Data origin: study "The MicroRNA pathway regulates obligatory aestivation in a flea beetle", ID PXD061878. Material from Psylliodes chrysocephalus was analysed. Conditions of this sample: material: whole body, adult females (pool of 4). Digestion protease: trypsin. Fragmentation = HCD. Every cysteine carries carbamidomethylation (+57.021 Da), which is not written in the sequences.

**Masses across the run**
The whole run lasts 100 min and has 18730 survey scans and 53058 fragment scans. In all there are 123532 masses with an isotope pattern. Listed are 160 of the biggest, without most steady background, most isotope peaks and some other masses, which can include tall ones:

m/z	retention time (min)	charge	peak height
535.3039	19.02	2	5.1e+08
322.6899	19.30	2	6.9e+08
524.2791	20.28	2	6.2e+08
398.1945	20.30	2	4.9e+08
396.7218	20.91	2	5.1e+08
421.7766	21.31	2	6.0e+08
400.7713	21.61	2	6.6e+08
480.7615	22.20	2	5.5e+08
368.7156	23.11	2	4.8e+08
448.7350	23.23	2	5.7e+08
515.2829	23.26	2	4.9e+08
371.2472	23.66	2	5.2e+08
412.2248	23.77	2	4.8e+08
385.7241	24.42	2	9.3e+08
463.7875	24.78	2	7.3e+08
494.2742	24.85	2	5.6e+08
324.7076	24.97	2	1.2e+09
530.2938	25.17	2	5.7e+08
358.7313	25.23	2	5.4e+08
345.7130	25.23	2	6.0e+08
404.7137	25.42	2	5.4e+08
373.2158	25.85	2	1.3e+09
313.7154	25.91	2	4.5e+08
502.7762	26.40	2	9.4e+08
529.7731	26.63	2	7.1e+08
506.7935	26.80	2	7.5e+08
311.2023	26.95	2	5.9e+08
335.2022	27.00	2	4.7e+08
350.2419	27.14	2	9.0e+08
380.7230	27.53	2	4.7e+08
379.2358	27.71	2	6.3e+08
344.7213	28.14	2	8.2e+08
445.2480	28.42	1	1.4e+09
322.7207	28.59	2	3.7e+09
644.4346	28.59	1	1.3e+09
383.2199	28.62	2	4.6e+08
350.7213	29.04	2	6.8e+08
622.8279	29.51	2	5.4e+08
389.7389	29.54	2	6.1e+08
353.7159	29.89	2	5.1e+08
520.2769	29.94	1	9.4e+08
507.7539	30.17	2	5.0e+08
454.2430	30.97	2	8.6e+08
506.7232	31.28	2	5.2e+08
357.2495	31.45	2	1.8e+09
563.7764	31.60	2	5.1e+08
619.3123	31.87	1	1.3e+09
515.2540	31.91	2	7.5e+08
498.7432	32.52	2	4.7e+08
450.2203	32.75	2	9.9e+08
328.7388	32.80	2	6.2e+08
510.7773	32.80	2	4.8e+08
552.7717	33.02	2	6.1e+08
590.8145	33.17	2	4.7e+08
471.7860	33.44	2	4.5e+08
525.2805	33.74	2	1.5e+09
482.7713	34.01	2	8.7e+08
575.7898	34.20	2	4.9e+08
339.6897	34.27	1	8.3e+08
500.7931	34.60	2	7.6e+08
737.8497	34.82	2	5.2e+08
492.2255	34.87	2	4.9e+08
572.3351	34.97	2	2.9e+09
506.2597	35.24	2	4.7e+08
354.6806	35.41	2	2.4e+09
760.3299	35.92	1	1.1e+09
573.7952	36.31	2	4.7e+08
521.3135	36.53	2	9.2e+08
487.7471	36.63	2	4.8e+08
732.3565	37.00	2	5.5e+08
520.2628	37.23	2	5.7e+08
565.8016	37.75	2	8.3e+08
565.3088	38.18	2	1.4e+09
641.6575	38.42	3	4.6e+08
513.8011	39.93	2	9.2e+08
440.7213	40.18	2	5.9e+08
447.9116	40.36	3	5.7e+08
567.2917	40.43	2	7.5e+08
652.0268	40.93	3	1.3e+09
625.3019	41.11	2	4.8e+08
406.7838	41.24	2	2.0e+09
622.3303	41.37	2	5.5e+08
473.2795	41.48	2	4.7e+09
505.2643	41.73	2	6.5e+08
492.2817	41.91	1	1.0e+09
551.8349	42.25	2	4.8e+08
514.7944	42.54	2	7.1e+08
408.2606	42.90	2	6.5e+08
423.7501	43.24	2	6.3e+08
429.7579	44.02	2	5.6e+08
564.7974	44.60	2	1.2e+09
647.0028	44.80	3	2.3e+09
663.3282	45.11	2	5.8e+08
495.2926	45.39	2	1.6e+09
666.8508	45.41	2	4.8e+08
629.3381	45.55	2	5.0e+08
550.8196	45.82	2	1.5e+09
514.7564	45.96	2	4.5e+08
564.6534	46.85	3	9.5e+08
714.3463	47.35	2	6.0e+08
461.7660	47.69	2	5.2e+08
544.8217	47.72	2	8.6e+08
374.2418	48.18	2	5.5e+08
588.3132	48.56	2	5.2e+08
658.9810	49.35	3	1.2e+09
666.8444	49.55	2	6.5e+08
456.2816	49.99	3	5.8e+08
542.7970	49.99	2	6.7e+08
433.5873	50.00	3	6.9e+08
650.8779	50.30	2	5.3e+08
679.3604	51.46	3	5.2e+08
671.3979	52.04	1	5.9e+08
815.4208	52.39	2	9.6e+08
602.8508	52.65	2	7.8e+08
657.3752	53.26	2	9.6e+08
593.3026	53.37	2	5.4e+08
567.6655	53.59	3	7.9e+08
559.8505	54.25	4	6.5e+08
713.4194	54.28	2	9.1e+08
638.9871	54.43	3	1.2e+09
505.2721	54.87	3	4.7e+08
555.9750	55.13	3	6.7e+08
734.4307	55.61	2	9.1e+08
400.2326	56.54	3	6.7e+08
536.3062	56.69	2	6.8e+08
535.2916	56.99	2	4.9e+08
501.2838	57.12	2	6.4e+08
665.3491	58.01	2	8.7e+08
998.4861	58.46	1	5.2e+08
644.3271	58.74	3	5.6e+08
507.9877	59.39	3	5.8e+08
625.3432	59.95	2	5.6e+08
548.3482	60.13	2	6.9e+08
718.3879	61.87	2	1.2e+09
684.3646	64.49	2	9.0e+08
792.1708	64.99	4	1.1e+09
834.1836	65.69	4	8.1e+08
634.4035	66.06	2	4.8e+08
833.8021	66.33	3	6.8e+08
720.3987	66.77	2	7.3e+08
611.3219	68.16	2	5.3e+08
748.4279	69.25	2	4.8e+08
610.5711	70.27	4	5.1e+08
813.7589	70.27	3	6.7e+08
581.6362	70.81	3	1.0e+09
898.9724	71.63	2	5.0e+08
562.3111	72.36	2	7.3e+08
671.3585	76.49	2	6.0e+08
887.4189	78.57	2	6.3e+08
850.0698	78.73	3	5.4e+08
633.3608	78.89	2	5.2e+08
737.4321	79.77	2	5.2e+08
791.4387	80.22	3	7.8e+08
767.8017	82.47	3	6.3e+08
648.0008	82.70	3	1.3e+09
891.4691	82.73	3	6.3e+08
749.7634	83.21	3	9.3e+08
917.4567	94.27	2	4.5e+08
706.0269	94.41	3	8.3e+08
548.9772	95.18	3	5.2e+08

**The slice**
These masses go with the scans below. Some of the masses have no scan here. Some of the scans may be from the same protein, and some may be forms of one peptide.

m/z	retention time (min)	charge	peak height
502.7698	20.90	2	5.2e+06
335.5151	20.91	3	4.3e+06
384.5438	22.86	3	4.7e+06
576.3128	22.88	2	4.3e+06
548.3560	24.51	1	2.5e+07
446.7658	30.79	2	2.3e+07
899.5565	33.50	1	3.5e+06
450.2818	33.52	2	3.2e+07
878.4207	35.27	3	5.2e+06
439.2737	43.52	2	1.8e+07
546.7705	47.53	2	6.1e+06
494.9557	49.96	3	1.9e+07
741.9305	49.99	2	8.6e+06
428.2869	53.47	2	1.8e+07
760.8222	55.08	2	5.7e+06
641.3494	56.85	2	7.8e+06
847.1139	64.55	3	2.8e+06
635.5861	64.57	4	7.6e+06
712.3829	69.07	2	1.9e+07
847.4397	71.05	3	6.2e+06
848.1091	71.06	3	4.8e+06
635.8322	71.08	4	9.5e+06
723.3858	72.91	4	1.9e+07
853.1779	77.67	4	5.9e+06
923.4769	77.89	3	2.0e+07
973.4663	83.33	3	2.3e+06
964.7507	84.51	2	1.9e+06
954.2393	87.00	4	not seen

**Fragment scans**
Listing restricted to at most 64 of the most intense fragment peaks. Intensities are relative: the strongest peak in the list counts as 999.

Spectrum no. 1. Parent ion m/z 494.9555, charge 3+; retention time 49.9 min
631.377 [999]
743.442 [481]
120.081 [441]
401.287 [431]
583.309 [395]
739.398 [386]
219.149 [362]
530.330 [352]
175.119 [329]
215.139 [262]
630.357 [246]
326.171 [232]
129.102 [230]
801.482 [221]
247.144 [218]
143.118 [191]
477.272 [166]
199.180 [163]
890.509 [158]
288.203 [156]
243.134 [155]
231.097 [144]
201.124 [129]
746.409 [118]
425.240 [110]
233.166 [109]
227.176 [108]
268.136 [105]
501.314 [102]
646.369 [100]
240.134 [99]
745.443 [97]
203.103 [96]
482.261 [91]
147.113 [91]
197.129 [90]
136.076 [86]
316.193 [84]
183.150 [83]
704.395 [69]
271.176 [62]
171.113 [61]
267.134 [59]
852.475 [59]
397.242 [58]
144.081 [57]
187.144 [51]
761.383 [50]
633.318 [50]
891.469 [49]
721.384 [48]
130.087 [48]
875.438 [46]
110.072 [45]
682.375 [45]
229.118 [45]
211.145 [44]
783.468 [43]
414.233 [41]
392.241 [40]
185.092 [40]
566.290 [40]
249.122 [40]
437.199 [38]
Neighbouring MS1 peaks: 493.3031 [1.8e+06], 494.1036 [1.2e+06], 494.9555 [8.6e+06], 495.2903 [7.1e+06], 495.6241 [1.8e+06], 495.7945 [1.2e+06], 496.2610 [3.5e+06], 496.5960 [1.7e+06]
Ion assignments: [(175.119, "y1 +R"), (288.203, "y2 +I"), (401.287, "y3 +I"), (530.330, "y4 +E"), (631.377, "y5 +T"), (316.193, "y5(2+)"), (801.482, "y7 +GI"), (583.309, "b5"), (682.375, "b6 +V"), (739.398, "b7 +G"), (852.475, "b8 +I"), (477.272, "b9(2+) +T"), (271.176, "y2-NH3"), (783.468, "y7-H2O"), (392.241, "y7-H2O(2+)"), (240.134, "b2-H2O"), (721.384, "b7-H2O"), (143.118, "GI-CO internal"), (171.113, "GI internal"), (183.150, "PL-CO internal"), (187.144, "IT-CO internal"), (197.129, "IT-H2O internal"), (199.180, "II-CO internal"), (201.124, "LD-CO internal"), (203.103, "TE-CO internal"), (211.145, "PL internal"), (215.139, "IT internal"), (227.176, "II internal"), (229.118, "LD internal"), (231.097, "TE internal"), (243.134, "EI internal"), (326.171, "PLD internal"), (425.240, "PLDV internal"), (482.261, "PLDVG internal")]
Potential peptides:
1) KEPLDVGITEIIR (prob. 99%)
From: CLIP domain-containing serine protease (PSYICH_LOCUS7496, A0A9P0CQC8)

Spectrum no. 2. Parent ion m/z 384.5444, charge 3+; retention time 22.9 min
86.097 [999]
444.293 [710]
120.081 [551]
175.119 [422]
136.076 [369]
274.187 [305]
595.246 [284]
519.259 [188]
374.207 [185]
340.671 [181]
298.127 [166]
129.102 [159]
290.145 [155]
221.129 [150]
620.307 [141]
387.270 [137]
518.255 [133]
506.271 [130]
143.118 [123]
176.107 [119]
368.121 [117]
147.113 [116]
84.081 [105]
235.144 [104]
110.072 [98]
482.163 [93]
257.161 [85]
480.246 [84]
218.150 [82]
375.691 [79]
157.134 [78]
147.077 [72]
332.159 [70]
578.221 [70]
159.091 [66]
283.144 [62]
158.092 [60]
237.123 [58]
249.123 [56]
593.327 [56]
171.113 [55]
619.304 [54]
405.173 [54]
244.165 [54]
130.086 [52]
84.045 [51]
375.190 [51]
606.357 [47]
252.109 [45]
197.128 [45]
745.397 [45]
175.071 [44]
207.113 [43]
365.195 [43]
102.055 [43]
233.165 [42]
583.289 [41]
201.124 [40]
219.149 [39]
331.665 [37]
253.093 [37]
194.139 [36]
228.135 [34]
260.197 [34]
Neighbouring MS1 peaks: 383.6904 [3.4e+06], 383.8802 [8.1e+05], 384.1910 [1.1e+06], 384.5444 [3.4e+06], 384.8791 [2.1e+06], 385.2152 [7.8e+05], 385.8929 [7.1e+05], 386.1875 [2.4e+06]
Ion assignments: [(175.119, "y1 +R"), (274.187, "y2 +V"), (387.270, "y3 +L"), (194.139, "y3(2+)"), (444.293, "y4 +G"), (228.135, "b2 +LN"), (365.195, "b3 +H"), (595.246, "b5 +DD"), (298.127, "b5(2+)"), (158.092, "y1-NH3"), (257.161, "y2-NH3"), (578.221, "b5-NH3"), (480.246, "b9-H2O(2+)"), (143.118, "IG-CO internal"), (171.113, "IG internal"), (252.109, "NH internal"), (253.093, "HD internal"), (368.121, "HDD internal"), (482.163, "NHDD internal"), (86.097, "immonium L/I"), (110.072, "immonium H")]
Potential peptides:
1) LNHDDIGLVR (prob. 99%)
From: CLIP domain-containing serine protease (PSYICH_LOCUS7496, A0A9P0CQC8)

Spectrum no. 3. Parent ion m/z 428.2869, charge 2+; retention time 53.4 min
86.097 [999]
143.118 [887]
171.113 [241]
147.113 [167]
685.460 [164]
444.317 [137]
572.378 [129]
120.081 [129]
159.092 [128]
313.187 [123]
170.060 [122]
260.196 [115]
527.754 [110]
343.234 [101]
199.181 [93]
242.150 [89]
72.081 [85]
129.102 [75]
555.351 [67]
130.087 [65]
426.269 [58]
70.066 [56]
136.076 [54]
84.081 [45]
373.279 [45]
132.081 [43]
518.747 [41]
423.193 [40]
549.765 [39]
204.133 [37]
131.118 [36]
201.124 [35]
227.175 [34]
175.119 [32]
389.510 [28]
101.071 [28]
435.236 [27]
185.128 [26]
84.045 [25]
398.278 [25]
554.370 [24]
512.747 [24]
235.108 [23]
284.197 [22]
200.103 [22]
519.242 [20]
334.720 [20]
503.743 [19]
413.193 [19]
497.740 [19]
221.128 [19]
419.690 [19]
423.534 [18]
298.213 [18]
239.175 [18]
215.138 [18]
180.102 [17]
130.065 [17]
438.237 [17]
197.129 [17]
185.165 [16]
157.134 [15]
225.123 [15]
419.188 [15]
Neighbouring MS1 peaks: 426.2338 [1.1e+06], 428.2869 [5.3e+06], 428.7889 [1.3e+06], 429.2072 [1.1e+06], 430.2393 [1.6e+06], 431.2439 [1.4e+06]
Ion assignments: [(147.113, "y1 +K"), (260.196, "y2 +L"), (373.279, "y3 +L"), (444.317, "y4 +A"), (572.378, "y5 +Q"), (685.460, "y6 +I"), (343.234, "y6(2+)"), (171.113, "b1 +(ac)-K"), (284.197, "b2 +I"), (242.150, "b4(2+) +QA"), (129.102, "y1-H2O"), (130.087, "y1-NH3"), (555.351, "y5-NH3"), (334.720, "y6-NH3(2+)"), (143.118, "a1"), (157.134, "AL-CO internal"), (185.128, "AL internal"), (199.181, "LL-CO internal"), (200.103, "QA internal"), (227.175, "LL internal"), (298.213, "ALL internal"), (313.187, "IQA internal"), (426.269, "IQAL internal"), (84.045, "immonium Q-NH3"), (84.081, "immonium K-NH3"), (86.097, "immonium L/I"), (101.071, "immonium Q")]
Potential peptides:
1) (ac)-KIQALLK (prob. 95%)
From: Phospholipase A2 (PSYICH_LOCUS12185, A0A9P0D1U7)

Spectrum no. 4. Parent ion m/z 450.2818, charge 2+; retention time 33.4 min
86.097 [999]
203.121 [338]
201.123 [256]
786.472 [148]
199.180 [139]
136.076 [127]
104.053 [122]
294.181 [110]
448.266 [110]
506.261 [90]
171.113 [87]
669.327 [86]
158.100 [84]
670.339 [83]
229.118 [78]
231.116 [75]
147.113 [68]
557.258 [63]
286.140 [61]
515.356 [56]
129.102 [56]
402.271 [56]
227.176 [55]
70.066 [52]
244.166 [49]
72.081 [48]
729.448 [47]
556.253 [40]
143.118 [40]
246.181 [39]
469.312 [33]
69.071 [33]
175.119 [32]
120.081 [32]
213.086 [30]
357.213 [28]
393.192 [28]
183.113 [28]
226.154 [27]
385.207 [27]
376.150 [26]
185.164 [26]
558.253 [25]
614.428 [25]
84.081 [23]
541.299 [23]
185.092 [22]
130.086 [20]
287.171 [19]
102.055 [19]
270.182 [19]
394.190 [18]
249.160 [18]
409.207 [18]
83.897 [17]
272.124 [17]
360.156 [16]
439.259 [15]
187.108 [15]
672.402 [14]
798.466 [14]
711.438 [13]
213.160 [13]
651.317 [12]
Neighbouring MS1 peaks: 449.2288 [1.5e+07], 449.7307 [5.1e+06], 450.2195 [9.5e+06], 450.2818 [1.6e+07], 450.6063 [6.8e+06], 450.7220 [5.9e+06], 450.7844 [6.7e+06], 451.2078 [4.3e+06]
Ion assignments: [(147.113, "y1 +K"), (246.181, "y2 +V"), (402.271, "y4 +GV"), (515.356, "y5 +I"), (614.428, "y6 +V"), (729.448, "y7 +D"), (786.472, "y8 +G"), (171.113, "b2 +IG"), (286.140, "b3 +D"), (385.207, "b4 +V"), (129.102, "y1-H2O"), (130.086, "y1-NH3"), (711.438, "y7-H2O"), (143.118, "a2"), (357.213, "a4"), (270.182, "VIG internal"), (272.124, "GDV internal"), (72.081, "immonium V"), (84.081, "immonium K-NH3"), (86.097, "immonium L/I")]
Potential peptides:
1) IGDVIGVVK (prob. 99%)
From: Adenylosuccinate synthetase (PSYICH_LOCUS11060, A0A9P0CX26)

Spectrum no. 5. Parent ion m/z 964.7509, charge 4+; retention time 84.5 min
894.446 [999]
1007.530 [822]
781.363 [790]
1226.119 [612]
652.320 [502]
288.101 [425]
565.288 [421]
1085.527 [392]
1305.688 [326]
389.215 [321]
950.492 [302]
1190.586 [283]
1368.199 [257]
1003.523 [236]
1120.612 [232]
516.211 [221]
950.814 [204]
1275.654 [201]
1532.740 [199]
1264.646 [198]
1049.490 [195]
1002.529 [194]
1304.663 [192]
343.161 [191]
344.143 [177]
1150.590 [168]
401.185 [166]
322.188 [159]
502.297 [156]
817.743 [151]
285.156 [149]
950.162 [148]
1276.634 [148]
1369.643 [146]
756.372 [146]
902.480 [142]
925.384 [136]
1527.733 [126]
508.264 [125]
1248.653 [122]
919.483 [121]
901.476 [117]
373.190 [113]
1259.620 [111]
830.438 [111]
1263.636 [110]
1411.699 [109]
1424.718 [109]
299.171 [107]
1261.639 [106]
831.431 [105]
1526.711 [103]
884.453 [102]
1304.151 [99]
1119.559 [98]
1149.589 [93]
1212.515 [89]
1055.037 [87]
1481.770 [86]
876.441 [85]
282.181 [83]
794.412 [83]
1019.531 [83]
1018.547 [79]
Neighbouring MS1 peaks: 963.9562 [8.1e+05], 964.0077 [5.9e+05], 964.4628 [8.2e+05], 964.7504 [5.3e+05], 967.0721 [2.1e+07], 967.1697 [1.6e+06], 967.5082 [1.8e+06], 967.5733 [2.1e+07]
Ion assignments: [(322.188, "y2 +FR"), (508.264, "y3 +W"), (565.288, "y4 +G"), (652.320, "y5 +S"), (781.363, "y6 +E"), (894.446, "y7 +I"), (1007.530, "y8 +L"), (1120.612, "y9 +L"), (1248.653, "y10 +Q"), (1305.688, "y11 +G"), (344.143, "b3 +DVE"), (1049.490, "b9"), (1259.620, "b11 +PI"), (1532.740, "b13 +CL"), (1085.527, "b19(2+)"), (756.372, "b20(3+) +P"), (1190.586, "b21(2+) +L"), (1226.119, "b22(2+) +A"), (817.743, "b22(3+)"), (1275.654, "b23(2+) +V"), (1304.151, "b24(2+) +G"), (1368.199, "b25(2+) +Q"), (1424.718, "b26(2+) +L"), (950.162, "b26(3+)"), (876.441, "y7-H2O"), (282.181, "PLA internal"), (285.156, "VGQ internal"), (299.171, "GQL internal"), (950.492, "b26(3+)+i"), (1304.663, "b24(2+)+i")]
Potential peptides:
1) DVEFSDTVRPICLPKPGEEPLAVGQLLIESGWFR with an M+1 precursor (prob. 99%)
From: CLIP domain-containing serine protease (PSYICH_LOCUS7496, A0A9P0CQC8)

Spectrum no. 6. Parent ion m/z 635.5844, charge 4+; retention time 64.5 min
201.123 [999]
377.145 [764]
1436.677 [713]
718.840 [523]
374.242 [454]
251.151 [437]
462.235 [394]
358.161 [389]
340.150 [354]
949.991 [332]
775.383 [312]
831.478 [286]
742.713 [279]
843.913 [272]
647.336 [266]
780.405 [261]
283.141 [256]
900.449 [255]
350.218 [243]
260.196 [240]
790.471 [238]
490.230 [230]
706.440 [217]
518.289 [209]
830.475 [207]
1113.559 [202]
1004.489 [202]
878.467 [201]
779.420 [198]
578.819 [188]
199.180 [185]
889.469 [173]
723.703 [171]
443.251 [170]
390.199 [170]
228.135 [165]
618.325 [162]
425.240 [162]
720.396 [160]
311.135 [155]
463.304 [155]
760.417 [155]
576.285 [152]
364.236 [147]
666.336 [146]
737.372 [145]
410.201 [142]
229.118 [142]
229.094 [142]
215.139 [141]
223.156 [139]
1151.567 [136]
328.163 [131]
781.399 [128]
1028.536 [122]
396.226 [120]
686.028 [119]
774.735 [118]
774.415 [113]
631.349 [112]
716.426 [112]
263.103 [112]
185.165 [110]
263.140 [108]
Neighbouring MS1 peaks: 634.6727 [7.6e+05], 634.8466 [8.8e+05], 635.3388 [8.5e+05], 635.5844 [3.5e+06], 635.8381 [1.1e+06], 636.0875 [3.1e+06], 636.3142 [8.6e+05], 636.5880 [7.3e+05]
Ion assignments: [(390.199, "y3 +NEK"), (518.289, "y4 +K"), (647.336, "y5 +E"), (760.417, "y6 +I"), (889.469, "y7 +E"), (1004.489, "y8 +D"), (1151.567, "y9 +F"), (576.285, "y9(2+)"), (1436.677, "y12 +PGM"), (718.840, "y12(2+)"), (775.383, "y13(2+) +L"), (843.913, "y14(2+) +H"), (900.449, "y15(2+) +I"), (949.991, "y16(2+) +V"), (723.703, "y19(3+) +NGV"), (1113.559, "y20(2+) +G"), (742.713, "y20(3+)"), (780.405, "y21(3+) +I"), (201.123, "b2 +SI"), (229.094, "GNG internal"), (328.163, "GNGV internal"), (340.150, "DEI-H2O internal"), (350.218, "VIH internal"), (358.161, "DEI internal"), (364.236, "IHL internal"), (463.304, "VIHL internal")]
Potential peptides:
1) SIIGNGVVIHLPGMFDEIEKNEK (prob. 99%)
From: Adenylosuccinate synthetase (PSYICH_LOCUS11060, A0A9P0CX26)

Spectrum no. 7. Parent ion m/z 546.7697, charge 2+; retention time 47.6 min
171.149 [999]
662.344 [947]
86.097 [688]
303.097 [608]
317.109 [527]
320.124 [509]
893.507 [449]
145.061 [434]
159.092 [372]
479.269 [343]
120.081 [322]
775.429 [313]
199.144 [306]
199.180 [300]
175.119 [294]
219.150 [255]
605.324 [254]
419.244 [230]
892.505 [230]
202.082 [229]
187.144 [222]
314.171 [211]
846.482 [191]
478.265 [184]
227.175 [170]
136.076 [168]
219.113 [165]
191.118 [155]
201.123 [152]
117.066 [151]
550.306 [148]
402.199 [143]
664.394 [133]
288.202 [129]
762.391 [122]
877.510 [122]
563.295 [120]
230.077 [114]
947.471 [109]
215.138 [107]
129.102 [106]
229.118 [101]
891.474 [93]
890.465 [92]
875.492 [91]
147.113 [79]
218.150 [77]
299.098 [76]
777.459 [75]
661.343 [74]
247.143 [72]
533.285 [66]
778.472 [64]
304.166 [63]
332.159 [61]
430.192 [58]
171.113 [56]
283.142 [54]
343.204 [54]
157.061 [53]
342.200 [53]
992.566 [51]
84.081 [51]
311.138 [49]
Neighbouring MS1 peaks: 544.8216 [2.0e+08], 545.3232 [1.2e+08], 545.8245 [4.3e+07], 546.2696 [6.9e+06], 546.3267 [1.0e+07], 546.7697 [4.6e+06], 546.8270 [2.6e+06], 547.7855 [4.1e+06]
Ion assignments: [(175.119, "y1 +R"), (288.202, "y2 +I"), (419.244, "y3 +M"), (605.324, "y4 +W"), (662.344, "y5 +G"), (775.429, "y6 +L"), (890.465, "y7 +D"), (947.471, "y8 +G"), (145.061, "b2 +SG"), (202.082, "b3 +G"), (317.109, "b4 +D"), (430.192, "b5 +L"), (299.098, "b4-H2O"), (117.066, "a2"), (402.199, "a5"), (230.077, "GGD internal"), (86.097, "immonium L/I"), (159.092, "immonium W"), (891.474, "y7+i")]
Potential peptides:
1) SGGDLGWMIR with an M+1 precursor (prob. 99%)
From: Peptidyl-prolyl cis-trans isomerase (PSYICH_LOCUS3511, A0A9P0CNC1)

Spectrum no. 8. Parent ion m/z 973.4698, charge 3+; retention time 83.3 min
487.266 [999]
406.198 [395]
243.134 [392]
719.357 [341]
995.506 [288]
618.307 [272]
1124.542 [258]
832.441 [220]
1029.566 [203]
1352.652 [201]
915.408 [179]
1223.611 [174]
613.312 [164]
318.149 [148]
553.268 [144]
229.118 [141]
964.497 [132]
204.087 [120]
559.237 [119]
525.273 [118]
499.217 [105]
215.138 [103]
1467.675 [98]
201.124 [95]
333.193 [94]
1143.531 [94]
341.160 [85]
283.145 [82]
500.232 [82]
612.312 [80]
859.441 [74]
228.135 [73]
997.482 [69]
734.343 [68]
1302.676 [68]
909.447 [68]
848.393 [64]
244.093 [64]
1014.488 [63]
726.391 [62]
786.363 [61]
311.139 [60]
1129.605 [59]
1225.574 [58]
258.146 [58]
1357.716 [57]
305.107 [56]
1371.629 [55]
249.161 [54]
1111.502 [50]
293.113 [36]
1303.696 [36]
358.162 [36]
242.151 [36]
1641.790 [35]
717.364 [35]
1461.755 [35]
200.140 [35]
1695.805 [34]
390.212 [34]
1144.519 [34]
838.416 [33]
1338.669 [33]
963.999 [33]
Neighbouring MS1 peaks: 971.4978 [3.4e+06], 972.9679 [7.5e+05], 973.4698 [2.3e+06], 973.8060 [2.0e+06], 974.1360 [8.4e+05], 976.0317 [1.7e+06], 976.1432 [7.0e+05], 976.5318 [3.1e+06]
Ion assignments: [(333.193, "y2 +WK"), (390.212, "y3 +G"), (487.266, "y4 +P"), (618.307, "y5 +M"), (719.357, "y6 +T"), (832.441, "y7 +L"), (995.506, "y8 +Y"), (1124.542, "y9 +E"), (1223.611, "y10 +V"), (612.312, "y10(2+)"), (1352.652, "y11 +E"), (243.134, "b2 +IE"), (406.198, "b3 +Y"), (553.268, "b4 +F"), (909.447, "b8"), (1111.502, "b10 +SD"), (1467.675, "b13 +LNE"), (717.364, "y12-H2O(2+)"), (215.138, "a2"), (525.273, "a4"), (200.140, "LN-CO internal"), (201.124, "DL-CO internal"), (228.135, "LN internal"), (229.118, "DL internal"), (244.093, "NE internal"), (283.145, "YF-CO internal"), (293.113, "EY internal"), (311.139, "YF internal"), (341.160, "PGW internal"), (358.162, "EVE internal"), (559.237, "PSTASD internal")]
Potential peptides:
1) IEYFPSTASDLNEVEVEYLTMPGWK (prob. 99%)
From: Adenylosuccinate synthetase (PSYICH_LOCUS11060, A0A9P0CX26)

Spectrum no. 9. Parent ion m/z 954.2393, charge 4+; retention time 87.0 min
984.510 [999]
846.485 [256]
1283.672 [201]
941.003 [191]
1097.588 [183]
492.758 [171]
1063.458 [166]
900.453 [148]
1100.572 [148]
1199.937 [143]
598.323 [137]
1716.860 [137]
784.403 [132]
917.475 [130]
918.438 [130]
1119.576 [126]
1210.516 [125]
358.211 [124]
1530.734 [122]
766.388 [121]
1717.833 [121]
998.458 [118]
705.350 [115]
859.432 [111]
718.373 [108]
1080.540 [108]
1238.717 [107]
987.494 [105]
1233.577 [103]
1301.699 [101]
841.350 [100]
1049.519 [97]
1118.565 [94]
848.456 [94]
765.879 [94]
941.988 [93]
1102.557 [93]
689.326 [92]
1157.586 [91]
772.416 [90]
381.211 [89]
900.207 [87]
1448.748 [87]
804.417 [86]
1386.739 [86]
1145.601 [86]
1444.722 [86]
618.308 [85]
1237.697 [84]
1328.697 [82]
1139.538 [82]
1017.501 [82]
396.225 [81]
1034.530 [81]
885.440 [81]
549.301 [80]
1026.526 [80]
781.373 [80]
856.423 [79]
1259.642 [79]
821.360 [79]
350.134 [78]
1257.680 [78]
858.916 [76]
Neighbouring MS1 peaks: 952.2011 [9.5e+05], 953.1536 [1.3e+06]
Ion assignments: [(984.510, "y9"), (492.758, "y9(2+)"), (1097.588, "y10 +L"), (549.301, "y10(2+)"), (1283.672, "y11 +W"), (941.003, "y17(2+)"), (1080.540, "y28(3+)"), (1049.519, "b18-H2O(2+)"), (358.211, "PFL internal"), (598.323, "PSLTAQ internal")]
Potential peptides:
1) NTPFLYDLVMTHALEWPSLTAQWLPDVTRPDGK with an M+2 precursor (prob. 55%)
From: Histone-binding protein RBBP4-like N-terminal domain-containing protein (PSYICH_LOCUS13488, A0A9P0GHH0), if the peptide is right

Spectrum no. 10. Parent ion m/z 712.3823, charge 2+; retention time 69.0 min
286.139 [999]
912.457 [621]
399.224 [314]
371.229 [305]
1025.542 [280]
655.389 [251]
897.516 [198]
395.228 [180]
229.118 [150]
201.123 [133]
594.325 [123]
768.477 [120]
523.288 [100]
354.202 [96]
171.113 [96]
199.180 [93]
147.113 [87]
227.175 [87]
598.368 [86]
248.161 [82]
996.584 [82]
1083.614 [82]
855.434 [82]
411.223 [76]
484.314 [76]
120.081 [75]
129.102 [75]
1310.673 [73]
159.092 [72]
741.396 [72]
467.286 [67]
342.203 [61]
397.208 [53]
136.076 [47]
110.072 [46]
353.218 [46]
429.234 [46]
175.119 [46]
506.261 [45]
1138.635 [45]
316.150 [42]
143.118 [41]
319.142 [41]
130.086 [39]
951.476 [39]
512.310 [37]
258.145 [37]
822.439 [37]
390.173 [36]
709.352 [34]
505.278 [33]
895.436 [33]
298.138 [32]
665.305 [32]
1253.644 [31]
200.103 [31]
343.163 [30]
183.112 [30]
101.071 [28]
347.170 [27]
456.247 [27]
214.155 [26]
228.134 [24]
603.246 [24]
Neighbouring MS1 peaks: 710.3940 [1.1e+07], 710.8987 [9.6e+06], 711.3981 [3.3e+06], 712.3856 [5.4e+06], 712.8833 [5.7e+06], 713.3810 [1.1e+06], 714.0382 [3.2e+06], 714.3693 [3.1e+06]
Ion assignments: [(147.113, "y1 +K"), (248.161, "y2 +T"), (395.228, "y3 +F"), (523.288, "y4 +Q"), (594.325, "y5 +A"), (741.396, "y6 +F"), (855.434, "y7 +N"), (912.457, "y8 +G"), (1025.542, "y9 +L"), (1138.635, "y10 +L"), (1253.644, "y11 +D"), (1310.673, "y12 +G"), (171.113, "b2 +IG"), (286.139, "b3 +D"), (399.224, "b4 +L"), (512.310, "b5 +L"), (129.102, "y1-H2O"), (130.086, "y1-NH3"), (505.278, "y4-H2O"), (506.261, "y4-NH3"), (895.436, "y8-NH3"), (143.118, "a2"), (258.145, "a3"), (371.229, "a4"), (484.314, "a5"), (199.180, "LL-CO internal"), (200.103, "AQ internal"), (201.123, "DL-CO internal"), (227.175, "LL internal"), (229.118, "DL internal"), (319.142, "GNF internal"), (342.203, "DLL internal"), (347.170, "FAQ internal"), (101.071, "immonium Q"), (120.081, "immonium F")]
Potential peptides:
1) IGDLLGNFAQFTK (prob. 99%)
From: Adenylosuccinate synthetase (PSYICH_LOCUS11060, A0A9P0CX26)

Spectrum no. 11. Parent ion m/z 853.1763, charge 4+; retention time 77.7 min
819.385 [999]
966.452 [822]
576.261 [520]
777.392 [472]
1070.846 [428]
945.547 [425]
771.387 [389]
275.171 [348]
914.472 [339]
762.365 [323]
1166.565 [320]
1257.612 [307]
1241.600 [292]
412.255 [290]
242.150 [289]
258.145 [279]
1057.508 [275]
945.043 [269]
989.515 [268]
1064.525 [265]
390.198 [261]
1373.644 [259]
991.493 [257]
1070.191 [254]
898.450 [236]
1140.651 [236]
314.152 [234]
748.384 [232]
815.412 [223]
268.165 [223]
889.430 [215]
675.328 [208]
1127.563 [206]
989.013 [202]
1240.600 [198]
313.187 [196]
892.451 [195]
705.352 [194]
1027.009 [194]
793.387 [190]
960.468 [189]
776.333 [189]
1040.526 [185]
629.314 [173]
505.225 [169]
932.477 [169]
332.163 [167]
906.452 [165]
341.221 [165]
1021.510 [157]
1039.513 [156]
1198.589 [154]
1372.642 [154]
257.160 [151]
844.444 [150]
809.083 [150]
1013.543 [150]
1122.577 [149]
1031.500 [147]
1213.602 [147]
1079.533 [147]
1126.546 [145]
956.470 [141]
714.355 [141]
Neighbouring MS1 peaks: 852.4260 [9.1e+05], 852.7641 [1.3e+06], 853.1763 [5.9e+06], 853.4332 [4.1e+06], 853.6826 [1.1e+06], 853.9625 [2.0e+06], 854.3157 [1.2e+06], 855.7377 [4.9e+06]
Ion assignments: [(275.171, "y2 +QK"), (390.198, "y3 +D"), (505.225, "y4 +D"), (576.261, "y5 +A"), (675.328, "y6 +V"), (762.365, "y7 +S"), (819.385, "y8 +G"), (966.452, "y9 +F"), (1079.533, "y10 +L"), (1166.565, "y11 +S"), (898.450, "y16(2+)"), (991.493, "y17(2+) +W"), (1027.009, "y18(2+) +A"), (1198.589, "y21(2+) +EDV"), (1070.191, "y29(3+)"), (815.412, "b8"), (914.472, "b9 +V"), (1013.543, "b10 +V"), (1257.612, "b12 +ED"), (629.314, "b12(2+)"), (714.355, "b14(2+) +VA"), (932.477, "b17(2+) +WHL"), (989.013, "b18(2+) +L"), (748.384, "b20(3+) +HE"), (777.392, "b21(3+) +S"), (257.160, "y2-H2O"), (258.145, "y2-NH3"), (989.515, "b18(2+)+i")]
Potential peptides:
1) TVFTGHTAVVEDVAWHLLHESLFGSVADDQK with an M+1 precursor (prob. 99%)
From: Histone-binding protein RBBP4-like N-terminal domain-containing protein (PSYICH_LOCUS13488, A0A9P0GHH0)

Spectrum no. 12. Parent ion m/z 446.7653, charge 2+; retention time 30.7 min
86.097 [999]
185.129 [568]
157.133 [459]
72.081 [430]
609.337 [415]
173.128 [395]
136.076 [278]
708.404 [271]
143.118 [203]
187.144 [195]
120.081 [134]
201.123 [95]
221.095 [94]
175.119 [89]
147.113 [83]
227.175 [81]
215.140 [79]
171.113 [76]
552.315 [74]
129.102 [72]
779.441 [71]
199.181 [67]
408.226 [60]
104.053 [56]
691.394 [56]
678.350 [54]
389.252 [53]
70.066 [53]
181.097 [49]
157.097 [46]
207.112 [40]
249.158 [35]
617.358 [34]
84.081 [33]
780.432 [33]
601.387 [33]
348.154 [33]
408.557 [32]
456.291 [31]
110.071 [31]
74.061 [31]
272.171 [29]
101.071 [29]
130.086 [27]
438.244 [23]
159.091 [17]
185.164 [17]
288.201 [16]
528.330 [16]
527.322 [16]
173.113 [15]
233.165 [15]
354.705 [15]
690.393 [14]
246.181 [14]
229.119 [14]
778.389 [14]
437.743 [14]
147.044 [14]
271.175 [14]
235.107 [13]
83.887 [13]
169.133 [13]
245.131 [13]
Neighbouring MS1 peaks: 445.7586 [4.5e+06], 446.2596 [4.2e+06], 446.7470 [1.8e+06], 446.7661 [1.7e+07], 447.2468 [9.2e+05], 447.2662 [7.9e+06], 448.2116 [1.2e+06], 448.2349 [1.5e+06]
Ion assignments: [(175.119, "y1 +R"), (288.201, "y2 +L"), (389.252, "y3 +T"), (552.315, "y4 +Y"), (609.337, "y5 +G"), (708.404, "y6 +V"), (354.705, "y6(2+)"), (779.441, "y7 +A"), (185.129, "b2 +LA"), (271.175, "y2-NH3"), (690.393, "y6-H2O"), (157.133, "a2"), (129.102, "VG-CO internal"), (143.118, "AV-CO internal"), (157.097, "VG internal"), (171.113, "AV internal"), (187.144, "TL-CO internal"), (215.140, "TL internal"), (72.081, "immonium V"), (74.061, "immonium T"), (86.097, "immonium L/I"), (136.076, "immonium Y")]
Potential peptides:
1) LAVGYTLR (prob. 99%)
From: Adenylosuccinate synthetase (PSYICH_LOCUS11060, A0A9P0CX26)

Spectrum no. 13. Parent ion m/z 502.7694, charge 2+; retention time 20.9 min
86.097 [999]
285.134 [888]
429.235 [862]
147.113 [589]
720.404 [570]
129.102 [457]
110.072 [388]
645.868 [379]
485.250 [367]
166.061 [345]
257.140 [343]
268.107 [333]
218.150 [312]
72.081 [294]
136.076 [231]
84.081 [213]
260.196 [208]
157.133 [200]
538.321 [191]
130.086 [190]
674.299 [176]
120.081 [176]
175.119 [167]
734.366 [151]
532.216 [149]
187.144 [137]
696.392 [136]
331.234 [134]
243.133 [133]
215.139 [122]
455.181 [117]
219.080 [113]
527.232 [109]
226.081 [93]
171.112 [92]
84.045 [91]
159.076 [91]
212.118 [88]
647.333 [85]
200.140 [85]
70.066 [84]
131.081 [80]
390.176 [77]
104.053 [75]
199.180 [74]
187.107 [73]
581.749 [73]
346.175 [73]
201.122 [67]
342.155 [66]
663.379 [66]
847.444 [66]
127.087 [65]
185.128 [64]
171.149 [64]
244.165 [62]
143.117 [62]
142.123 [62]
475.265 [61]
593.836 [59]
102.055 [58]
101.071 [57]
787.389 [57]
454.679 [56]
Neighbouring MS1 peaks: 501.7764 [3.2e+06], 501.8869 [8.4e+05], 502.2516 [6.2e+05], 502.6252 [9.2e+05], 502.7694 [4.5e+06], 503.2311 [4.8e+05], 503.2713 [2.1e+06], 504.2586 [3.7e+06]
Ion assignments: [(147.113, "y1 +K"), (218.150, "y2 +A"), (331.234, "y3 +L"), (663.379, "y7"), (720.404, "y8 +G"), (429.235, "y9(2+) +H"), (285.134, "b2 +FH"), (342.155, "b3 +G"), (527.232, "b6 +GGA"), (674.299, "b7 +F"), (787.389, "b8 +L"), (129.102, "y1-H2O"), (130.086, "y1-NH3"), (200.140, "y2-H2O"), (201.122, "y2-NH3"), (257.140, "a2"), (157.133, "LA-CO internal"), (185.128, "LA internal"), (84.081, "immonium K-NH3"), (86.097, "immonium L/I"), (110.072, "immonium H"), (120.081, "immonium F")]
Potential peptides:
1) FHGGGAFLAK (prob. 99%)
From: Uncharacterized protein (PSYICH_LOCUS8632, A0A9P0D1G1)

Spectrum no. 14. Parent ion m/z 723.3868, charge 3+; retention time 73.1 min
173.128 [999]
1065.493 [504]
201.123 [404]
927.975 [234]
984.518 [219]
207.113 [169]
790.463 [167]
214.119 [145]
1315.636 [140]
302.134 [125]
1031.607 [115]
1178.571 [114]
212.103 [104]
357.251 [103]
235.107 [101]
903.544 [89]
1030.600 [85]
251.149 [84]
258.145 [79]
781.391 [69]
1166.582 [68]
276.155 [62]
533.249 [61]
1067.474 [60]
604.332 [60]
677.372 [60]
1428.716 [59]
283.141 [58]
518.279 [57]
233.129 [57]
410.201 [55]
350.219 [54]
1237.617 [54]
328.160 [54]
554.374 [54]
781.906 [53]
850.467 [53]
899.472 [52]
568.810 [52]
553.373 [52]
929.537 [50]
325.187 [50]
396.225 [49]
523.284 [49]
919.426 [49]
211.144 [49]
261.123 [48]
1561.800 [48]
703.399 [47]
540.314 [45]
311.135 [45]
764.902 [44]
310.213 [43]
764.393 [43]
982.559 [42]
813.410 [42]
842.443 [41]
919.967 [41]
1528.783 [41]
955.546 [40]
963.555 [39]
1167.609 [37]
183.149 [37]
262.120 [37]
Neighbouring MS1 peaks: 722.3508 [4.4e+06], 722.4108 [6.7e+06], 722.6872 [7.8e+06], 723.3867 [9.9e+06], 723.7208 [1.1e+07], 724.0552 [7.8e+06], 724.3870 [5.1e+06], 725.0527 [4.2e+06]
Relative to scan 6, this peptide measures about 371.17 Da lighter. The peaks in common include that scan's b2. Shifted by that mass, divided by the ion's charge: scan 6's y12 to 1065.493 (y9 here), y12(2+) to 533.249 (y9(2+) here), y16(2+) to 764.393 (y13(2+) here), y20(2+) to 927.975 (y17(2+) here).
Ion assignments: [(276.155, "y2 +EK"), (518.279, "y4 +EI"), (1065.493, "y9"), (533.249, "y9(2+)"), (1178.571, "y10 +L"), (1315.636, "y11 +H"), (1428.716, "y12 +I"), (764.393, "y13(2+) +V"), (842.443, "y15(2+) +GV"), (899.472, "y16(2+) +N"), (927.975, "y17(2+) +G"), (984.518, "y18(2+) +I"), (201.123, "b2 +SI"), (258.145, "y2-H2O"), (173.128, "a2"), (183.149, "LP-CO internal"), (211.144, "LP internal"), (251.149, "IH internal"), (328.160, "GNGV internal"), (350.219, "VIH internal"), (764.902, "y13(2+)+i")]
Potential peptides:
1) SIIGNGVVIHLPGMFDEIEK (prob. 99%)
From: Adenylosuccinate synthetase (PSYICH_LOCUS11060, A0A9P0CX26)

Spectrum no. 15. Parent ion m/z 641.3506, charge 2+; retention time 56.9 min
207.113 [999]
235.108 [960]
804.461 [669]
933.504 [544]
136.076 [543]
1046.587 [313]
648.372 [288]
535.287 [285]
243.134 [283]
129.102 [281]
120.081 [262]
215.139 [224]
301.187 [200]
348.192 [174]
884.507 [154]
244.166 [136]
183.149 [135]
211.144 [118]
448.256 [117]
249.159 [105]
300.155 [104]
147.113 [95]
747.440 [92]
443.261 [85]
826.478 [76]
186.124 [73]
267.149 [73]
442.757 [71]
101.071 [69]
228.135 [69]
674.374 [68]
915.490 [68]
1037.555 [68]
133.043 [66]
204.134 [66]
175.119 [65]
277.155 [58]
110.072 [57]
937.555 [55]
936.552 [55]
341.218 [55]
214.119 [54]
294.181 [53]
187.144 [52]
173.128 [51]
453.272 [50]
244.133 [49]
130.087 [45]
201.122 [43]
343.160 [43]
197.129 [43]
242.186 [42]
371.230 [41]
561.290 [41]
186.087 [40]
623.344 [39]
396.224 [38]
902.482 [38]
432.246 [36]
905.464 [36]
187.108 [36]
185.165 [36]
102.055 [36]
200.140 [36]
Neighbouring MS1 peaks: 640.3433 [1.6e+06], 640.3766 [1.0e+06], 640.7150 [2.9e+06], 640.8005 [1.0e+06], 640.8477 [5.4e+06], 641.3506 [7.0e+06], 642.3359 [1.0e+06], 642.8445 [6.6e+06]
Ion assignments: [(147.113, "y1 +K"), (244.166, "y2 +P"), (301.187, "y3 +G"), (448.256, "y4 +F"), (535.287, "y5 +S"), (648.372, "y6 +I"), (747.440, "y7 +V"), (804.461, "y8 +G"), (933.504, "y9 +E"), (1046.587, "y10 +L"), (235.108, "b2 +AY"), (348.192, "b3 +L"), (129.102, "y1-H2O"), (130.087, "y1-NH3"), (915.490, "y9-H2O"), (207.113, "a2"), (173.128, "IS-CO internal"), (201.122, "IS internal"), (215.139, "LE-CO internal"), (243.134, "LE internal"), (249.159, "YL-CO internal"), (277.155, "YL internal"), (300.155, "LEG internal"), (102.055, "immonium E"), (120.081, "immonium F"), (136.076, "immonium Y")]
Potential peptides:
1) AYLEGVISFGPK with an M+1 precursor (prob. 99%)
From: CLIP domain-containing serine protease (PSYICH_LOCUS7496, A0A9P0CQC8)

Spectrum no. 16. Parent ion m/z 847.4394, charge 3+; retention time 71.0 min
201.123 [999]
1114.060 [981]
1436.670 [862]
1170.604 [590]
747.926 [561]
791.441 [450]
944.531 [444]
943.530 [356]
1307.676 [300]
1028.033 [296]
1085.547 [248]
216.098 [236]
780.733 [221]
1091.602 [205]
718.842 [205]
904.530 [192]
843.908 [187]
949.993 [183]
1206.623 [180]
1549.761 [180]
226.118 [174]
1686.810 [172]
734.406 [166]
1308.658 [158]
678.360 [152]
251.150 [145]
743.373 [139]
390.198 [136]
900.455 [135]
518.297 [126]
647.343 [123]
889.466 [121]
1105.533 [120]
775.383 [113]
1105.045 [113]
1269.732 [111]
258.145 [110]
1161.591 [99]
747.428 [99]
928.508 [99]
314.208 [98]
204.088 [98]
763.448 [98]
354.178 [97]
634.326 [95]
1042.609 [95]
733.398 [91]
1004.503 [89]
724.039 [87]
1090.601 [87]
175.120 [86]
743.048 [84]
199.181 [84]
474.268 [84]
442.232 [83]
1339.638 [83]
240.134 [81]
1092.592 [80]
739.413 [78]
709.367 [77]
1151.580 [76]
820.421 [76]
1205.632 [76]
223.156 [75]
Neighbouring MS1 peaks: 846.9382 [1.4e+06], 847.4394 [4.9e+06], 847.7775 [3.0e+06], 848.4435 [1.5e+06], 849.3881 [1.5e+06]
Against scan 6, this peptide measures about 0.99 Da heavier. Recurring here: scan 6's y8, y9, y12, y12(2+), y13(2+), y14(2+), y15(2+) and y16(2+). Moved by the same mass, divided by the ion's charge: that scan's y20(2+) to 1114.060, y21(3+) to 780.733.
Ion assignments: [(390.198, "y3 +NEK"), (518.297, "y4 +K"), (647.343, "y5 +E"), (889.466, "y7 +EI"), (1004.503, "y8 +D"), (1151.580, "y9 +F"), (1339.638, "y11 +GM"), (1436.670, "y12 +P"), (718.842, "y12(2+)"), (1549.761, "y13 +L"), (775.383, "y13(2+)"), (1686.810, "y14 +H"), (843.908, "y14(2+)"), (900.455, "y15(2+) +I"), (949.993, "y16(2+) +V"), (1028.033, "y18(2+) +GV"), (1085.547, "y19(2+) +N(deam)"), (1114.060, "y20(2+) +G"), (1170.604, "y21(2+) +I"), (780.733, "y21(3+)"), (201.123, "b2 +SI"), (314.208, "b3 +I"), (258.145, "y2-H2O"), (1105.045, "y20-H2O(2+)"), (1105.533, "y20-NH3(2+)"), (1161.591, "y21-H2O(2+)"), (223.156, "IH-CO internal"), (251.150, "IH internal")]
Potential peptides:
1) SIIGN(deam)GVVIHLPGMFDEIEKNEK (prob. 99%)
From: Adenylosuccinate synthetase (PSYICH_LOCUS11060, A0A9P0CX26)

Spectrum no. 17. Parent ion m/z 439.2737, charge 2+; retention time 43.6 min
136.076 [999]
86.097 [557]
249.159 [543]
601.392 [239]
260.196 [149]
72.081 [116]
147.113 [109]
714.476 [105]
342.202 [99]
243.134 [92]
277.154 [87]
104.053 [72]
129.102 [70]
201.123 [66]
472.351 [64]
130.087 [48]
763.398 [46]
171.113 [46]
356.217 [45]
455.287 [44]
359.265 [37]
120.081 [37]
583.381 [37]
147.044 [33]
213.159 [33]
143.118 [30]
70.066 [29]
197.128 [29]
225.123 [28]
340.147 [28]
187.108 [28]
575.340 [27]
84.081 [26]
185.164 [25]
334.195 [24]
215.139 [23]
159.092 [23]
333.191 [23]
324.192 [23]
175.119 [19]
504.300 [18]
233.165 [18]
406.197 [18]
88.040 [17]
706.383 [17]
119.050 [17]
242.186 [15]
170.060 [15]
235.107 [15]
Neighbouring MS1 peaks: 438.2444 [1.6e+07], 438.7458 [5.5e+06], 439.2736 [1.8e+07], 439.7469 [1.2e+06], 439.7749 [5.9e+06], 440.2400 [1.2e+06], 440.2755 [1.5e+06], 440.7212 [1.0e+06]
Ion assignments: [(147.113, "y1 +K"), (260.196, "y2 +I"), (359.265, "y3 +V"), (472.351, "y4 +L"), (601.392, "y5 +E"), (714.476, "y6 +L"), (277.154, "b2 +YL"), (406.197, "b3 +E"), (129.102, "y1-H2O"), (130.087, "y1-NH3"), (242.186, "y2-H2O"), (583.381, "y5-H2O"), (249.159, "a2"), (185.164, "LV-CO internal"), (213.159, "LV internal"), (215.139, "LE-CO internal"), (225.123, "LE-H2O internal"), (243.134, "LE internal"), (324.192, "ELV-H2O internal"), (342.202, "ELV internal"), (356.217, "LEL internal"), (455.287, "LELV internal"), (72.081, "immonium V"), (84.081, "immonium K-NH3"), (86.097, "immonium L/I"), (136.076, "immonium Y")]
Potential peptides:
1) YLELVIK (prob. 99%)
From: Cytochrome P450 (PSYICH_LOCUS8991, A0A9P0CV97)

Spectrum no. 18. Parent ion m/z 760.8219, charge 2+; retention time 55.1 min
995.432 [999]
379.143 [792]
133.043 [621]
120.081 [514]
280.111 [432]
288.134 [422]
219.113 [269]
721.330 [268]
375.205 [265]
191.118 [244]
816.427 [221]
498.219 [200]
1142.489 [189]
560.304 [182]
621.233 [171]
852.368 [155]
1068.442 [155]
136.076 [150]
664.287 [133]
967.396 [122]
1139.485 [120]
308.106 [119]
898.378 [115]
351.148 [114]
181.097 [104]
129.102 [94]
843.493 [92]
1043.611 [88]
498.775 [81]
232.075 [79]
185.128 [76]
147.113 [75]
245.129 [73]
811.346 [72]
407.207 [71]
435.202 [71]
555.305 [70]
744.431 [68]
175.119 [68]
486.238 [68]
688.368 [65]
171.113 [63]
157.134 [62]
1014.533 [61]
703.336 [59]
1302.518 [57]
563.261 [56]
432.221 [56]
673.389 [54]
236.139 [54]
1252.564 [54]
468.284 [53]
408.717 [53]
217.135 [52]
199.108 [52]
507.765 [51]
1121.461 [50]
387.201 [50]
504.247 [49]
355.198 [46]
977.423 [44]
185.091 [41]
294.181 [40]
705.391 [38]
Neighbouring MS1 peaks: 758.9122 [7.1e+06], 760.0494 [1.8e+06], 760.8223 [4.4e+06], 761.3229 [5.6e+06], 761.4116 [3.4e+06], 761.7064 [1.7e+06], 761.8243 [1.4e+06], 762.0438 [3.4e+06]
Ion assignments: [(147.113, "y1 +K"), (375.205, "y3 +PM"), (504.247, "y4 +E"), (811.346, "y6 +FC"), (898.378, "y7 +S"), (995.432, "y8 +P"), (498.219, "y8(2+)"), (1142.489, "y9 +F"), (1302.518, "y10 +C"), (219.113, "b2 +FA"), (379.143, "b3 +C"), (129.102, "y1-H2O"), (486.238, "y4-H2O"), (977.423, "y8-H2O"), (191.118, "a2"), (351.148, "a3"), (185.091, "PS internal"), (217.135, "FP-CO internal"), (232.075, "AC internal"), (245.129, "FP internal"), (280.111, "CF-CO internal"), (308.106, "CF internal"), (621.233, "PSFCE internal"), (120.081, "immonium F"), (133.043, "immonium C(cam)")]
Potential peptides:
1) FACFPSFCEPMK (prob. 99%)
From: Uncharacterized protein (PSYICH_LOCUS8632, A0A9P0D1G1)

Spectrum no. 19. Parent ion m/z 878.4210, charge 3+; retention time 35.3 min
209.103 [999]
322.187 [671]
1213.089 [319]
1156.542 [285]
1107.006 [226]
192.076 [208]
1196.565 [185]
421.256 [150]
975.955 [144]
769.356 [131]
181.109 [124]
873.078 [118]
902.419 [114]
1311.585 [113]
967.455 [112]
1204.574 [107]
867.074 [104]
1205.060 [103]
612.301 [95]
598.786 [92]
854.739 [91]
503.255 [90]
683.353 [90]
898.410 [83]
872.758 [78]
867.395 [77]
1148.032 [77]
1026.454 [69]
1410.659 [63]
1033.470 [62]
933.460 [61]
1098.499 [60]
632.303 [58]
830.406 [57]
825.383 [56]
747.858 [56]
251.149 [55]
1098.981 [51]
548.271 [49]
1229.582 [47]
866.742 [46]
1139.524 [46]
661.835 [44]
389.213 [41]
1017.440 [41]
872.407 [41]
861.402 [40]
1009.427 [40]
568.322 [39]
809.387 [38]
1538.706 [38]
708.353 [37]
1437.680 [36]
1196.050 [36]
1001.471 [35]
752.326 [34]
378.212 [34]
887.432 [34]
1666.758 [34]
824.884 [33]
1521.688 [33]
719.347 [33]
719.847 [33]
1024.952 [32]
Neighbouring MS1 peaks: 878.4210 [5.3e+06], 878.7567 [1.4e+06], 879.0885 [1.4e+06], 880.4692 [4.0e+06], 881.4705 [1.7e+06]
Ion assignments: [(389.213, "y3 +NQK"), (503.255, "y4 +N"), (632.303, "y5 +E"), (769.356, "y6 +H"), (898.410, "y7 +E"), (1026.454, "y8 +Q"), (1196.565, "y10 +GL"), (598.786, "y10(2+)"), (1311.585, "y11 +D"), (1410.659, "y12 +V"), (1538.706, "y13 +Q"), (1666.758, "y14 +Q"), (902.419, "y15(2+) +H"), (975.955, "y16(2+) +F"), (1033.470, "y17(2+) +D"), (1107.006, "y18(2+) +F"), (1156.542, "y19(2+) +V"), (1213.089, "y20(2+) +L"), (854.739, "y21(3+) +H"), (209.103, "b2 +AH"), (322.187, "b3 +L"), (421.256, "b4 +V"), (568.322, "b5 +F"), (683.353, "b6 +D"), (830.406, "b7 +F"), (548.271, "b9(2+) +HQ"), (612.301, "b10(2+) +Q"), (661.835, "b11(2+) +V"), (1437.680, "b12 +D"), (719.347, "b12(2+)"), (747.858, "b13(2+) +G"), (1001.471, "b17(2+)"), (752.326, "y6-NH3"), (1009.427, "y8-NH3"), (1521.688, "y13-NH3"), (824.884, "y14-H2O(2+)"), (825.383, "y14-NH3(2+)"), (967.455, "y16-NH3(2+)"), (1024.952, "y17-NH3(2+)"), (1098.499, "y18-NH3(2+)"), (1148.032, "y19-NH3(2+)"), (1204.574, "y20-NH3(2+)"), (181.109, "a2"), (872.407, "precursor-H2O(3+)"), (251.149, "HL internal"), (719.847, "b12(2+)+i")]
Potential peptides:
1) AHLVFDFHQQVDGLQEHENNQK (prob. 99%)
From: Adenylosuccinate synthetase (PSYICH_LOCUS11060, A0A9P0CX26)

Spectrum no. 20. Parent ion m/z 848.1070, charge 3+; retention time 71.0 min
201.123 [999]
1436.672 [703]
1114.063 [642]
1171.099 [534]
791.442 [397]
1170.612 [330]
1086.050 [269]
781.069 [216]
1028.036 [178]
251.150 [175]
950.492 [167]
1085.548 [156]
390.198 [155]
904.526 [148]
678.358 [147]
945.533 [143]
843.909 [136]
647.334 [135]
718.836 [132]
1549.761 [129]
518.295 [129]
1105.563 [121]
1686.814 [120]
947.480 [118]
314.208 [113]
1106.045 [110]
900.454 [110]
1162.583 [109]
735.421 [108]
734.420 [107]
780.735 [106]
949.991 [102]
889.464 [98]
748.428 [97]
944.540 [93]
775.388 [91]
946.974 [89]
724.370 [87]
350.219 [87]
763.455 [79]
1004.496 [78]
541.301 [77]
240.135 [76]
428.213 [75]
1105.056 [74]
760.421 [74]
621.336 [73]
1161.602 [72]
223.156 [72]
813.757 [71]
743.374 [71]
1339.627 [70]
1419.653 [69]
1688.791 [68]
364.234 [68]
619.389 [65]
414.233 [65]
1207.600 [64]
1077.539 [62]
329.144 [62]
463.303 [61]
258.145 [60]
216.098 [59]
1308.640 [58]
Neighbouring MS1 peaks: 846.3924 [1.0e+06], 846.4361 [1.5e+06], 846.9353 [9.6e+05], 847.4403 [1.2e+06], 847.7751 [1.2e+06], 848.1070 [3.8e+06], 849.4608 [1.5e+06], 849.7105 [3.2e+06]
Ion assignments: [(390.198, "y3 +NEK"), (518.295, "y4 +K"), (647.334, "y5 +E"), (760.421, "y6 +I"), (889.464, "y7 +E"), (1004.496, "y8 +D"), (1339.627, "y11 +GMF"), (1436.672, "y12 +P"), (718.836, "y12(2+)"), (1549.761, "y13 +L"), (775.388, "y13(2+)"), (1686.814, "y14 +H"), (843.909, "y14(2+)"), (900.454, "y15(2+) +I"), (949.991, "y16(2+) +V"), (1028.036, "y18(2+) +GV"), (1085.548, "y19(2+) +N(deam)"), (1114.063, "y20(2+) +G"), (1170.612, "y21(2+) +I"), (780.735, "y21(3+)"), (201.123, "b2 +SI"), (314.208, "b3 +I"), (947.480, "b18(2+)"), (258.145, "y2-H2O"), (1419.653, "y12-NH3"), (1105.056, "y20-H2O(2+)"), (1105.563, "y20-NH3(2+)"), (1161.602, "y21-H2O(2+)"), (223.156, "IH-CO internal"), (251.150, "IH internal"), (329.144, "GN(deam)GV internal"), (350.219, "VIH internal"), (364.234, "IHL internal"), (463.303, "VIHL internal"), (781.069, "y21(3+)+i"), (950.492, "y16(2+)+i"), (1086.050, "y19(2+)+i")]
Potential peptides:
1) SIIGN(deam)GVVIHLPGMFDEIEKNEK with an M+2 precursor (prob. 90%)
From: Adenylosuccinate synthetase (PSYICH_LOCUS11060, A0A9P0CX26)

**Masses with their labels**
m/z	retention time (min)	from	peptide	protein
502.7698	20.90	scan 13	FHGGGAFLAK	Uncharacterized protein (A0A9P0D1G1)
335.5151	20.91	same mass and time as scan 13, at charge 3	FHGGGAFLAK	Uncharacterized protein (A0A9P0D1G1)
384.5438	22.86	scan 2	LNHDDIGLVR	CLIP domain-containing serine protease (A0A9P0CQC8)
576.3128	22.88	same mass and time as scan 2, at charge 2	LNHDDIGLVR	CLIP domain-containing serine protease (A0A9P0CQC8)
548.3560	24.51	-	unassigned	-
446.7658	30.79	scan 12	LAVGYTLR	Adenylosuccinate synthetase (A0A9P0CX26)
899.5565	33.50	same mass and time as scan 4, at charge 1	IGDVIGVVK	Adenylosuccinate synthetase (A0A9P0CX26)
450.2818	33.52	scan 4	IGDVIGVVK	Adenylosuccinate synthetase (A0A9P0CX26)
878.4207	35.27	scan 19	AHLVFDFHQQVDGLQEHENNQK	Adenylosuccinate synthetase (A0A9P0CX26)
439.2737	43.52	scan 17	YLELVIK	Cytochrome P450 (A0A9P0CV97)
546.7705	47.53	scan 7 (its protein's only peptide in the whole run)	SGGDLGWMIR with an M+1 precursor	Peptidyl-prolyl cis-trans isomerase (A0A9P0CNC1) (rests on one peptide)
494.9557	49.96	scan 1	KEPLDVGITEIIR	CLIP domain-containing serine protease (A0A9P0CQC8)
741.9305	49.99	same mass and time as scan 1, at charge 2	KEPLDVGITEIIR	CLIP domain-containing serine protease (A0A9P0CQC8)
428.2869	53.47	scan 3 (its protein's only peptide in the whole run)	(ac)-KIQALLK	Phospholipase A2 (A0A9P0D1U7) (rests on one peptide)
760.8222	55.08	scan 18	FACFPSFCEPMK	Uncharacterized protein (A0A9P0D1G1)
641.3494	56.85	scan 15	AYLEGVISFGPK with an M+1 precursor	CLIP domain-containing serine protease (A0A9P0CQC8)
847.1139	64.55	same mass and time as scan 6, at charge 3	SIIGNGVVIHLPGMFDEIEKNEK	Adenylosuccinate synthetase (A0A9P0CX26)
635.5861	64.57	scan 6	SIIGNGVVIHLPGMFDEIEKNEK	Adenylosuccinate synthetase (A0A9P0CX26)
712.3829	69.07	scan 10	IGDLLGNFAQFTK	Adenylosuccinate synthetase (A0A9P0CX26)
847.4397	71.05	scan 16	SIIGN(deam)GVVIHLPGMFDEIEKNEK	Adenylosuccinate synthetase (A0A9P0CX26)
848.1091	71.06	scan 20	SIIGN(deam)GVVIHLPGMFDEIEKNEK with an M+2 precursor	Adenylosuccinate synthetase (A0A9P0CX26)
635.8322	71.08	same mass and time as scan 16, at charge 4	SIIGN(deam)GVVIHLPGMFDEIEKNEK	Adenylosuccinate synthetase (A0A9P0CX26)
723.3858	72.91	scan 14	SIIGNGVVIHLPGMFDEIEK	Adenylosuccinate synthetase (A0A9P0CX26)
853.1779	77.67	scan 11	TVFTGHTAVVEDVAWHLLHESLFGSVADDQK with an M+1 precursor	Histone-binding protein RBBP4-like N-terminal domain-containing protein (A0A9P0GHH0)
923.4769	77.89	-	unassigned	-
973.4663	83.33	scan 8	IEYFPSTASDLNEVEVEYLTMPGWK	Adenylosuccinate synthetase (A0A9P0CX26)
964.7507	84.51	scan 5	DVEFSDTVRPICLPKPGEEPLAVGQLLIESGWFR with an M+1 precursor	CLIP domain-containing serine protease (A0A9P0CQC8)
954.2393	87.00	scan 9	NTPFLYDLVMTHALEWPSLTAQWLPDVTRPDGK with an M+2 precursor (uncertain)	Histone-binding protein RBBP4-like N-terminal domain-containing protein (A0A9P0GHH0), if the peptide is right

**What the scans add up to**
- Scans 1, 2, 5 and 15: 4 peptides of CLIP domain-containing serine protease (PSYICH_LOCUS7496, A0A9P0CQC8). These scans cover residues 193-205, 215-224, 228-261 and 322-333 of its 362 residues.
- Scans 4, 6, 8, 10, 12, 14, 16, 19 and 20: 7 peptides of Adenylosuccinate synthetase (PSYICH_LOCUS11060, A0A9P0CX26). These scans cover residues 88-110, 126-147, 173-185, 281-289, 365-372 and 376-400 of its 448 residues.
- Scans 13 and 18: 2 peptides of Uncharacterized protein (PSYICH_LOCUS8632, A0A9P0D1G1). These scans cover residues 20-31 and 72-81 of its 100 residues.